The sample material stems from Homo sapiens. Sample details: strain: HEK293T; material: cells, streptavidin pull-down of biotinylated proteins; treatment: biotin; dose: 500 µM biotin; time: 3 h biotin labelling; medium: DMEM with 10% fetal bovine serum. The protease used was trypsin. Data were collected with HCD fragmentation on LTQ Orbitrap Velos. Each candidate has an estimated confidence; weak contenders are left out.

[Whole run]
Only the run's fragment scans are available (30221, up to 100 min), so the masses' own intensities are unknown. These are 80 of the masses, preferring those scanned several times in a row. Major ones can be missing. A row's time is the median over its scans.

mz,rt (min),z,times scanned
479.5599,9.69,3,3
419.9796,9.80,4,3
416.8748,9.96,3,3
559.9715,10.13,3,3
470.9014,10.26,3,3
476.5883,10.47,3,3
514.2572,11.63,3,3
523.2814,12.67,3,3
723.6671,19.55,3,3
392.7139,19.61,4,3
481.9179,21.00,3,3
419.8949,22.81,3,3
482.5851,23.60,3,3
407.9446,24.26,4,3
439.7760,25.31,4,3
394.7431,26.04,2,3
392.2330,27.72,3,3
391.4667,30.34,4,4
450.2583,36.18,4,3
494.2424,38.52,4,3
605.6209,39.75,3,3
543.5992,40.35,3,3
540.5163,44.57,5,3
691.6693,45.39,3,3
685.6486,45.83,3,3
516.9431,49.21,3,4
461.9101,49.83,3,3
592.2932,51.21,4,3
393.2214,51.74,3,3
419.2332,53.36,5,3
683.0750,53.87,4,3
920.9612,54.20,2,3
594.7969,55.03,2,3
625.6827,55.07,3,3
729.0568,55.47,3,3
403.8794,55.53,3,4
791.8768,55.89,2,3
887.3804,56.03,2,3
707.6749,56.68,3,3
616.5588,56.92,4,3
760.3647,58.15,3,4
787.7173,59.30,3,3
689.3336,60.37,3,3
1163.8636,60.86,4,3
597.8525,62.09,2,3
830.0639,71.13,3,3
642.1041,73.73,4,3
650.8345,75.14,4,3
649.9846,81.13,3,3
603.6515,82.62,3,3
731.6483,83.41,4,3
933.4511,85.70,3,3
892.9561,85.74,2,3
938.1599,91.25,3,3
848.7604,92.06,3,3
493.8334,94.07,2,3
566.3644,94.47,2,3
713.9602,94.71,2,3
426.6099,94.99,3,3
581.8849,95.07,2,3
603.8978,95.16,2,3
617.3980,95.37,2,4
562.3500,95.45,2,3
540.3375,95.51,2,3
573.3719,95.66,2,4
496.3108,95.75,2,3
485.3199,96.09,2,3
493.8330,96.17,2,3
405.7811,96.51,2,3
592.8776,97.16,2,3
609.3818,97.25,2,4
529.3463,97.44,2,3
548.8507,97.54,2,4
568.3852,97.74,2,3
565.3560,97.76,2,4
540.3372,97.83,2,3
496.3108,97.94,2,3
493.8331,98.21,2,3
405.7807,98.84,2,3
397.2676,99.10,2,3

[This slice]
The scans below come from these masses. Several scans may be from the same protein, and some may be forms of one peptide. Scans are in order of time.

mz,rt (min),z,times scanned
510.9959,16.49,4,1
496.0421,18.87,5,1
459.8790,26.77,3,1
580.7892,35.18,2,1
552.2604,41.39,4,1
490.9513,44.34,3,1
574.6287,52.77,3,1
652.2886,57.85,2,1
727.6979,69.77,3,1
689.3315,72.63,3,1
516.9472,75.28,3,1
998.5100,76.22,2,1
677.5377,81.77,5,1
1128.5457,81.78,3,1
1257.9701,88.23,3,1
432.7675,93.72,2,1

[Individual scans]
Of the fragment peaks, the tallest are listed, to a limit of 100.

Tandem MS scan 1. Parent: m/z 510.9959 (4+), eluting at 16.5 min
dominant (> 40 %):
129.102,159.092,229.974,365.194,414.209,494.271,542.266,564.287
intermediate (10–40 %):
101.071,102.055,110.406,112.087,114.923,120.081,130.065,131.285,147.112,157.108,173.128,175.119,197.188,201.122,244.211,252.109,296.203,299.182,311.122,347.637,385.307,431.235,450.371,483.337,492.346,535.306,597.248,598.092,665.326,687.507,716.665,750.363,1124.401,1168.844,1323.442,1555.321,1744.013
Identified fragments:
b4	414.209
y5	564.287
b5	542.266
imm. W	159.092
y6	750.363
y1	175.119
imm. Q	101.071
b3	299.182
imm. F	120.081
y1-H2O	157.108
imm. R-NH3	112.087
Best candidate: RAADQNGGGGRHNWGQGFR (90%)
Protein: Derlin-1 (DERL1, Q9BUN8)

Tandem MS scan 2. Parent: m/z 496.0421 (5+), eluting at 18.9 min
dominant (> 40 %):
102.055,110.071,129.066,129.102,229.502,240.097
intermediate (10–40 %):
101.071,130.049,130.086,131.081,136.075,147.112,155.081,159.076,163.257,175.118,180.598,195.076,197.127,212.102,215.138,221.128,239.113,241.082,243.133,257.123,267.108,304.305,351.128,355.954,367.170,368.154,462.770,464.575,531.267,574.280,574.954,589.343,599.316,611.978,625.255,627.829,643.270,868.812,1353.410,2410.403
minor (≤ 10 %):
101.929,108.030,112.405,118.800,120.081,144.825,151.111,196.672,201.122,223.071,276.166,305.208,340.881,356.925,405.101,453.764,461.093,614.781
Identified fragments:
imm. E	102.055
imm. H	110.071
b2-NH3	240.097
b5-H2O	625.255
a1	101.071
y8^2	462.770
y1	175.118
y13^3	464.575
y12^2	627.829
y15^3	531.267
b2-H2O	239.113
b3-NH3	368.154
b5	643.270
b3-H2O	367.170
y11^2	599.316
y17^3	611.978
b2	257.123
y16^3	574.280
y8-H2O^2	453.764
Best candidate: QQQEELEAEHGTGDKPAAPRER (90%)
Protein: Bystin (BYSL, Q13895)

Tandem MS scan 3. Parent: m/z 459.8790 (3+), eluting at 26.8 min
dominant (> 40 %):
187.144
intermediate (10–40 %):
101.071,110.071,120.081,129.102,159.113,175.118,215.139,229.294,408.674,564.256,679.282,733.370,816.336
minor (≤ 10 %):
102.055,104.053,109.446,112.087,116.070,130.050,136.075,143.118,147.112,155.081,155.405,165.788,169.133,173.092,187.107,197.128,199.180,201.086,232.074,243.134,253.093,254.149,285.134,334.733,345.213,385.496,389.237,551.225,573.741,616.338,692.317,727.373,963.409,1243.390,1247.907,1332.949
Identified fragments:
a2	187.144
imm. H	110.071
imm. F	120.081
y5	679.282
imm. Q	101.071
y4	564.256
y6^2	408.674
b2	215.139
y6	816.336
imm. E	102.055
b2-H2O	197.128
y7	963.409
internal-EA-CO	173.092
internal-FH	285.134
internal-HD	253.093
imm. R-NH3	112.087
internal-EA	201.086
internal-LE	243.134
y1-NH3	130.050
Best candidate: TLEAFHDTC[Carbamidomethyl]RQ (99%)
Protein: Mediator of RNA polymerase II transcription subunit 27 (MED27, Q6P2C8)

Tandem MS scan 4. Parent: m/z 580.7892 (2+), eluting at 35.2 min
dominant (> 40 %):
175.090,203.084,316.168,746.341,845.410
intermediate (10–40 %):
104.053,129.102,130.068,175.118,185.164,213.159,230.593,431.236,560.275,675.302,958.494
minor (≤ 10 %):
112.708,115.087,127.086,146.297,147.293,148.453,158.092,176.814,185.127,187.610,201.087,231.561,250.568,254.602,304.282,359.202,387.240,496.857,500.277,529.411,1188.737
Identified fragments:
y6	746.341
b2	203.084
y7	845.410
a2	175.090
b3	316.168
y4	560.275
imm. M	104.053
y5	675.302
internal-LV-CO	185.164
y1	175.118
y8	958.494
internal-LV	213.159
y3	431.236
internal-AL	185.127
y1-NH3	158.092
Best candidate: MALVADEQQR (99%)
Protein: AT-rich interactive domain-containing protein 3A (ARID3A, Q99856)

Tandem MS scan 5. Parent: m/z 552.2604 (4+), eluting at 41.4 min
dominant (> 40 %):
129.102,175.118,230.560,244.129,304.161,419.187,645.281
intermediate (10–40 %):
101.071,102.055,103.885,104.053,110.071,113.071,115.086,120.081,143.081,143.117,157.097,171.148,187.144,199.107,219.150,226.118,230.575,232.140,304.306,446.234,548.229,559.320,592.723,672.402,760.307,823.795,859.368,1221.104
Identified fragments:
y2	304.161
y5	645.281
b3	244.129
y1	175.118
y3	419.187
b3-H2O	226.118
y4	548.229
a2	115.086
imm. E	102.055
b2	143.081
y6	760.307
imm. H	110.071
imm. M	104.053
y7	859.368
Best candidate: AATMTAAGHHAEVVVDPEDER (90%)
Protein: Bystin (BYSL, Q13895)

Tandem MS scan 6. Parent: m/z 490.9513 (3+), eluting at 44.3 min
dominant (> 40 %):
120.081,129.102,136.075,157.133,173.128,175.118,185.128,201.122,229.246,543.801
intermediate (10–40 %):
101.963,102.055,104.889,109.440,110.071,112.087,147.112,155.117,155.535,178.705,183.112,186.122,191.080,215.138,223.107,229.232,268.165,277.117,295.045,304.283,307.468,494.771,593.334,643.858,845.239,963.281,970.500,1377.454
Identified fragments:
a2	157.133
b2	185.128
y1	175.118
y10^2	543.801
y12^2	643.858
imm. E	102.055
y11^2	593.334
y9-NH3	970.500
b3-H2O	268.165
imm. R-NH3	112.087
Best candidate: LATVVGENGSVLRR (90%)
Protein: Inner centromere protein (INCENP, Q9NQS7)

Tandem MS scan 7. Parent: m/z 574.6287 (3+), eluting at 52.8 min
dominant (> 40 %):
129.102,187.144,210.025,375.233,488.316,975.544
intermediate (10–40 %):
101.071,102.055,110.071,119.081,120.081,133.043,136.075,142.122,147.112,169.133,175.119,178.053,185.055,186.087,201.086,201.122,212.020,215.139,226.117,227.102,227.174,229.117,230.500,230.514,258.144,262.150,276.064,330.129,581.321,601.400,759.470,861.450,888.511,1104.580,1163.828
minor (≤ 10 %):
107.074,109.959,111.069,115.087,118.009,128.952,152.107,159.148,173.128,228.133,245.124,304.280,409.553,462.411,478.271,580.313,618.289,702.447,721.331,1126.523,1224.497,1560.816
Identified fragments:
y3	375.233
y4	488.316
a2	187.144
y9	975.544
y2	262.150
y1	175.119
y7	759.470
y5	601.400
b2	215.139
y10	1104.580
imm. E	102.055
imm. C(cam)	133.043
y8	888.511
y6	702.447
y2-NH3	245.124
b5	618.289
Best candidate: ITC[Carbamidomethyl]DKESEGTLLLSR (99%)
Protein: Tudor and KH domain-containing protein (TDRKH, Q9Y2W6)

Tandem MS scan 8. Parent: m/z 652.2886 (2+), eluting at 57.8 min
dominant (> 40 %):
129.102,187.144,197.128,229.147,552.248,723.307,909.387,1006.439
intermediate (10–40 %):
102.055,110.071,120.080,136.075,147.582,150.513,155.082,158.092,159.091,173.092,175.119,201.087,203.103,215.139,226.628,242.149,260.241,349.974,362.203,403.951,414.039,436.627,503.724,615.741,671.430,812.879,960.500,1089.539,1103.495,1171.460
Identified fragments:
y8	1006.439
y9^2	552.248
y6	723.307
y7	909.387
y8^2	503.724
y1	175.119
a2	173.092
imm. W	159.091
y9	1103.495
b2	201.087
a1	102.055
y1-NH3	158.092
Best candidate: EAPPWENSSMR (99%)
Protein: Cyclin-G-associated kinase (GAK, O14976)

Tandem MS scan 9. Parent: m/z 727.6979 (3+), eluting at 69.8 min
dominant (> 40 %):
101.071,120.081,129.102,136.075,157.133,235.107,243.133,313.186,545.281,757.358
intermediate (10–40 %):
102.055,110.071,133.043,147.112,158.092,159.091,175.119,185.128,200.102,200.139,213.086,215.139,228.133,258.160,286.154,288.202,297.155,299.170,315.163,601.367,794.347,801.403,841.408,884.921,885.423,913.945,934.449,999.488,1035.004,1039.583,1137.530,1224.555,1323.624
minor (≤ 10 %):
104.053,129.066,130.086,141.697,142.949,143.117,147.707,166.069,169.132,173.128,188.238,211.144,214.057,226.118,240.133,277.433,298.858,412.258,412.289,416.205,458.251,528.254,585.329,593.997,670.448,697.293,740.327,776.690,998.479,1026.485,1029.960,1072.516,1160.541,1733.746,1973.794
Identified fragments:
imm. Q	101.071
y4	545.281
b3	313.186
imm. F	120.081
y6	757.358
a2	157.133
y1	175.119
b2	185.128
y16^2 13C	885.423
y16^2	884.921
y15^2	841.408
imm. W	159.091
internal-AQV	299.170
internal-QVS	315.163
y17^2	934.449
y1-NH3	158.092
internal-QVS-H2O	297.155
y9	1072.516
y18^2	998.479
y6-NH3	740.327
y3	458.251
y4-NH3	528.254
b4	412.258
Best candidate: IAQVSPGPRDSPAFPDSPWR selected as M+1 (90%)
Protein: Inner centromere protein (INCENP, Q9NQS7)

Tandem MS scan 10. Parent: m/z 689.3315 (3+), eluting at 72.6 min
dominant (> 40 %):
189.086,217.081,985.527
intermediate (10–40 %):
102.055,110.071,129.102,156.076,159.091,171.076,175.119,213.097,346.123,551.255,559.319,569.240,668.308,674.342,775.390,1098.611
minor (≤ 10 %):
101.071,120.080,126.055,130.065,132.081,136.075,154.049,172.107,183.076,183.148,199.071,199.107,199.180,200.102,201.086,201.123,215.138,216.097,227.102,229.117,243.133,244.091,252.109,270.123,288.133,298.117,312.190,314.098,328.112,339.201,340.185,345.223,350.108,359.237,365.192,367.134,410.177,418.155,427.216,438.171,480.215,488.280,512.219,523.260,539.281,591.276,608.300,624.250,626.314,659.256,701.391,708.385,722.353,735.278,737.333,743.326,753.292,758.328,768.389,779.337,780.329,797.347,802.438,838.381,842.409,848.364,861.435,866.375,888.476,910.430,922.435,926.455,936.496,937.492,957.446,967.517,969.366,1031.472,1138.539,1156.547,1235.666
Identified fragments:
y6	569.240
y7	668.308
y1	156.076
imm. H	110.071
imm. E	102.055
y2	213.097
y4-NH3	438.171
y5	512.219
y8	797.347
a1	101.071
a2	172.107
b11-H2O	1138.539
b2	200.102
b11	1156.547
b5	539.281
b2-NH3	183.076
y8-H2O	779.337
b6-H2O	608.300
y8-NH3	780.329
y9	910.430
b6	626.314
Best candidate: QAPELSLSSQDLEVGGNQGH (99%)
Protein: a variant or close relative of DNA fragmentation factor subunit alpha (DFFA, O00273)

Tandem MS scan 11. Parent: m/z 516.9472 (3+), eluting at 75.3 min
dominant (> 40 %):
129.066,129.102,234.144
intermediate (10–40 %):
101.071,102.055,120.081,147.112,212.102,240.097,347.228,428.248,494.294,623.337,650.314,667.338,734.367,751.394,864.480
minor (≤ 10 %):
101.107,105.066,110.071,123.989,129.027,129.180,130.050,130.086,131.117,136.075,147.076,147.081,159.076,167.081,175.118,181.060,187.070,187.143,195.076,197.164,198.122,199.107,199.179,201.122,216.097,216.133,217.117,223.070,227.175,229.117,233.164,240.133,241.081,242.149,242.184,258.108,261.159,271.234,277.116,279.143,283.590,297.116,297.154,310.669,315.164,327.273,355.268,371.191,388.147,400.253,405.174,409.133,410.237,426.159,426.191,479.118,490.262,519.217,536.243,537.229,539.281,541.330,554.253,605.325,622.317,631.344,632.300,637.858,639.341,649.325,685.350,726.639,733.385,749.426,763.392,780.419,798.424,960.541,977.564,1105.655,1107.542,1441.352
Identified fragments:
y1-H2O	129.102
y2	234.144
imm. F	120.081
b6-H2O	667.338
a1	102.055
b2-H2O	240.097
imm. Q	101.071
y6-NH3	734.367
y6	751.394
y1	147.112
y7	864.480
y4	494.294
y5	623.337
y3	347.228
internal-GEKI	428.248
y1-NH3	130.086
b2	258.108
y8	977.564
internal-GE	187.070
y2-H2O	216.133
b7-H2O	780.419
internal-II-CO	199.179
internal-GE-CO	159.076
b2-NH3	241.081
b4-H2O	426.159
b5-H2O	554.253
internal-QEF	405.174
internal-IQ	242.149
internal-GEK	315.164
y5-H2O	605.325
internal-EF	277.116
internal-GEK-H2O	297.154
y6-H2O	733.385
internal-FL-CO	233.164
internal-IQE	371.191
b6	685.350
internal-KII	355.268
internal-FL	261.159
b3-H2O	297.116
y8-NH3	960.541
imm. K	101.107
y2-NH3	217.117
y9	1105.655
internal-LS	201.122
internal-KI	242.184
internal-II	227.175
Best candidate: EQGEKIIQEFLSK (99%)
Protein: DNA mismatch repair protein Msh2 (MSH2, P43246)

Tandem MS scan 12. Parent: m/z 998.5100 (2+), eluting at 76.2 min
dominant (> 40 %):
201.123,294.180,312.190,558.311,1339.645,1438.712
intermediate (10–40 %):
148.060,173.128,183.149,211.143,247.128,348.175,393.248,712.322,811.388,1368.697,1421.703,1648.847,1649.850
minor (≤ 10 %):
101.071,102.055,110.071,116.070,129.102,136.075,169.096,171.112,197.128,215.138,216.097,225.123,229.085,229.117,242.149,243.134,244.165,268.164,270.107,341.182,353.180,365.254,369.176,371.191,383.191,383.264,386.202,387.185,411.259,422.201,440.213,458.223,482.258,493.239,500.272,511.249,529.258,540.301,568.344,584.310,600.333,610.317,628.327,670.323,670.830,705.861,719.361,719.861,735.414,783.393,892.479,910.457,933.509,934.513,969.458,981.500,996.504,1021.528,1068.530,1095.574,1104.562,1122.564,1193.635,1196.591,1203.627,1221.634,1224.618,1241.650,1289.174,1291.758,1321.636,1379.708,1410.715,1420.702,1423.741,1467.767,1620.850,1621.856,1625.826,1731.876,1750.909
Identified fragments:
b13	1438.712
b12	1339.645
internal-PIT-H2O	294.180
y5	558.311
internal-PIT	312.190
internal-TV	201.123
internal-PI-CO	183.149
internal-TV-CO	173.128
internal-PI	211.143
internal-PRDVED	712.322
y3	348.175
y12	1368.697
b15 13C	1649.850
b15	1648.847
y1	148.060
y2	247.128
b13-H2O 13C	1421.703
b12-H2O	1321.636
internal-VPIT	411.259
a15 13C	1621.856
b5-H2O	511.249
b13-H2O	1420.702
imm. Q	101.071
a15	1620.850
a2	215.138
b6	628.327
b3-H2O	353.180
b5	529.258
b3	371.191
y5-H2O	540.301
internal-AVP	268.164
b11	1224.618
internal-VP	197.128
internal-LQ	242.149
b2-H2O	225.123
b12^2 13C	670.830
b6-H2O	610.317
y13	1467.767
b4-H2O	440.213
y15	1625.826
b12^2	670.323
b16-H2O	1731.876
internal-AV	171.112
b2	243.134
b4	458.223
b10	1095.574
internal-QS	216.097
b9	996.504
y2-H2O	229.117
a13	1410.715
a1	102.055
b13^2	719.861
internal-QSAV	386.202
a6	600.333
Best candidate: ELQSAVPRDVEDVPITVE (99%)
Protein: Bystin (BYSL, Q13895)

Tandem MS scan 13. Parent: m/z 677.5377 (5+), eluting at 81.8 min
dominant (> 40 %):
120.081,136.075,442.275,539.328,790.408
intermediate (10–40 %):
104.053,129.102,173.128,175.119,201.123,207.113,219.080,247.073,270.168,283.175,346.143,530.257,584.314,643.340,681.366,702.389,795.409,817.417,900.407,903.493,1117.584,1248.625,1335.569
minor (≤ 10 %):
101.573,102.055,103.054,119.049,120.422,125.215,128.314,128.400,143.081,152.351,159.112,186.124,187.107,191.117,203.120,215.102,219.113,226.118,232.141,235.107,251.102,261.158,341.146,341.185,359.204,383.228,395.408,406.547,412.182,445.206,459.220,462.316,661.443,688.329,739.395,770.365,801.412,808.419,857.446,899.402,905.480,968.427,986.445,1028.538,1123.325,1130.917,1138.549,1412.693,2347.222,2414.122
Identified fragments:
imm. Y	136.075
y5	539.328
imm. F	120.081
y4	442.275
b8	790.408
imm. M	104.053
internal-PGK	283.175
y6	702.389
internal-DM	247.073
internal-VDM	346.143
b9	903.493
y7	817.417
internal-SF-CO	207.113
y5^2	270.168
b11	1117.584
y1	175.119
internal-DM-CO	219.080
b12	1248.625
internal-VD	215.102
imm. E	102.055
b3-H2O^2	186.124
y2	232.141
internal-AA	143.081
internal-SF	235.107
y10	1138.549
b2	261.158
internal-VD-CO	187.107
Best candidate: FLKSGDAAIVDMVPGKPMC[Carbamidomethyl]VESFSDYPPLGR (90%)
Protein: Elongation factor 1-alpha 1 (EEF1A1, P68104) (or a close relative)

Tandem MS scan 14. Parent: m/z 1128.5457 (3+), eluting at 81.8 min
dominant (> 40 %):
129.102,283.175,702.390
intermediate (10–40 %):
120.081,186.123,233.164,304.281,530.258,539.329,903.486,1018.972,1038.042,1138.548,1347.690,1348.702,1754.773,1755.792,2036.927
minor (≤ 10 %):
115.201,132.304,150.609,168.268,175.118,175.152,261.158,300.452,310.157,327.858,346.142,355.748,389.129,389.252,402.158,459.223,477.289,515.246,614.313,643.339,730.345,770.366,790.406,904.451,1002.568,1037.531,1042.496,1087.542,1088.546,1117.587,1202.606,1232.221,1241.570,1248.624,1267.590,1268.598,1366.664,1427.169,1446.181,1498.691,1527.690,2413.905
The same neutral mass as scan 13, in a different charge state and at about the same time. The peaks in common include scan 13's b8, b9, b11, b12, y1, y5, y6 and y10.
Identified fragments:
internal-PGK	283.175
y6	702.390
y5	539.329
y15	1754.773
a2	233.164
b13 13C	1348.702
b13	1347.690
imm. F	120.081
y18^2	1018.972
b3-H2O^2	186.123
y18	2036.927
b9	903.486
y10	1138.548
b11	1117.587
y11 13C	1268.598
b12	1248.624
y12	1366.664
y11	1267.590
internal-IVDM	459.223
b8	790.406
y1	175.118
b10	1002.568
y8	904.451
internal-PMC[Carbamidomethyl]	389.129
b2	261.158
y27-NH3^2	1446.181
b3	389.252
internal-VDM	346.142
Best candidate: FLKSGDAAIVDMVPGKPMC[Carbamidomethyl]VESFSDYPPLGR (90%)
Protein: Elongation factor 1-alpha 1 (EEF1A1, P68104) (or a close relative)

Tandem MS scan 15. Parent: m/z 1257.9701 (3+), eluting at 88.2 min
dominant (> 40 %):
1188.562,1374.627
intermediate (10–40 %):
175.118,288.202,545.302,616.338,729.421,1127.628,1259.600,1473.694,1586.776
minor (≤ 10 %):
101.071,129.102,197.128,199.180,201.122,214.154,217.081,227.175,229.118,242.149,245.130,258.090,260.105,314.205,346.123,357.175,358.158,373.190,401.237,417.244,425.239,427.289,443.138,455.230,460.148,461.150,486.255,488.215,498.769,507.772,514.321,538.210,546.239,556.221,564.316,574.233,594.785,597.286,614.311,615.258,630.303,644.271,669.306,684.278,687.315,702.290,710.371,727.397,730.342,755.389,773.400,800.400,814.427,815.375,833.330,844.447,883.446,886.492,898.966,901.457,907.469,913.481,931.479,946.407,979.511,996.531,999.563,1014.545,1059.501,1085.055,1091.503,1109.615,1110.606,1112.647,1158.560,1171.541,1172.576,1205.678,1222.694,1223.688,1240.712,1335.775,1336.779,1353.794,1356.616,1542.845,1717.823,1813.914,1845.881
Identified fragments:
y10	1188.562
y12	1374.627
y11	1259.600
y13	1473.694
y6	729.421
y14	1586.776
y1	175.118
y5	616.338
b10	1127.628
y4	545.302
y2	288.202
b12	1353.794
y3	417.244
y10^2	594.785
b11	1240.712
internal-SEED	461.150
b10-NH3	1110.606
b9	1014.545
y8	931.479
y15	1717.823
y9	1091.503
b11-NH3	1223.688
b9-H2O	996.531
b2	242.149
internal-SE	217.081
y7	844.447
internal-PC[Carbamidomethyl]	258.090
b10-H2O	1109.615
internal-QM	260.105
internal-LQM	373.190
internal-II	227.175
internal-PC[Carbamidomethyl]SD	460.148
b6-NH3	710.371
b6	727.397
internal-LS	201.122
b11-H2O	1222.694
b10^2	564.316
internal-II-CO	199.180
internal-SEE	346.123
internal-SII	314.205
b8	901.457
internal-DLQ	357.175
y11^2	630.303
b19-NH3^2	1085.055
a2	214.154
internal-LKED	486.255
a1	101.071
b7	814.427
b5-NH3	597.286
b12-H2O	1335.775
internal-ML	245.130
y16	1845.881
b8-H2O	883.446
b16^2	907.469
y12-H2O	1356.616
b9-H2O^2	498.769
y10-NH3	1171.541
internal-PC[Carbamidomethyl]SDLA	644.271
b9^2	507.772
internal-EDL	358.158
internal-LSSI	401.237
b5	614.311
internal-DLQM	488.215
internal-DL	229.118
internal-SIIL	427.289
Best candidate: QLKEDLSSIILLSEEDLQMLVDAPC[Carbamidomethyl]SDLAQELR (99%)
Protein: DNA fragmentation factor subunit alpha (DFFA, O00273)

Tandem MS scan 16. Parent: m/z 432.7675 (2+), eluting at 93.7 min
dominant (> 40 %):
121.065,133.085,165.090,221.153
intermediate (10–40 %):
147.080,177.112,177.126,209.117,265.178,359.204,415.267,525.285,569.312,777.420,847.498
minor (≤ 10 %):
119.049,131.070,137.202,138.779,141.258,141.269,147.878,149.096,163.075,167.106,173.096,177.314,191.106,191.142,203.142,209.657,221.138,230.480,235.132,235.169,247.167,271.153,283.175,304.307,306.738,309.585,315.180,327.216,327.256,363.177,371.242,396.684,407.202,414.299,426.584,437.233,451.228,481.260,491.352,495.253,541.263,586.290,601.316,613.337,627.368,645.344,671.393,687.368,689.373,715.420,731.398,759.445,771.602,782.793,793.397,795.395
Identified fragments: none made
Best candidate: none found

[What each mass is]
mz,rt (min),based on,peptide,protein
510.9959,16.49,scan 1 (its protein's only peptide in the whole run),RAADQNGGGGRHNWGQGFR,DERL1 (rests on one peptide)
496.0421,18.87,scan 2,QQQEELEAEHGTGDKPAAPRER,BYSL
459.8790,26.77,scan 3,TLEAFHDTC[Carbamidomethyl]RQ,MED27
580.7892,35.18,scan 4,MALVADEQQR,ARID3A
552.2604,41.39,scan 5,AATMTAAGHHAEVVVDPEDER,BYSL
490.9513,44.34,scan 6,LATVVGENGSVLRR,INCENP
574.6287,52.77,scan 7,ITC[Carbamidomethyl]DKESEGTLLLSR,TDRKH
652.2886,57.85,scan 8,EAPPWENSSMR,GAK
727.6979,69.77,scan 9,IAQVSPGPRDSPAFPDSPWR selected as M+1,INCENP
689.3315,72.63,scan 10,QAPELSLSSQDLEVGGNQGH,a variant or close relative of DFFA
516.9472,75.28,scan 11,EQGEKIIQEFLSK,MSH2
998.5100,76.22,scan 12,ELQSAVPRDVEDVPITVE,BYSL
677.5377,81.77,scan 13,FLKSGDAAIVDMVPGKPMC[Carbamidomethyl]VESFSDYPPLGR,EEF1A1 (or a close relative)
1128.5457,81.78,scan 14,FLKSGDAAIVDMVPGKPMC[Carbamidomethyl]VESFSDYPPLGR,EEF1A1 (or a close relative)
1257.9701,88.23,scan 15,QLKEDLSSIILLSEEDLQMLVDAPC[Carbamidomethyl]SDLAQELR,DFFA
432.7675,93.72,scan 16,unlabelled,-

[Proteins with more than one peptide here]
- Scans 2, 5 and 12: 3 peptides of Bystin (BYSL, Q13895). These scans cover residues 64-85, 111-131 and 420-437 of its 437 residues.
- Scans 6 and 9: 2 peptides of Inner centromere protein (INCENP, Q9NQS7). These scans cover residues 110-123 and 259-278 of its 918 residues.
- Scans 10 and 15: 2 peptides of DNA fragmentation factor subunit alpha (DFFA, O00273) or of its close relatives.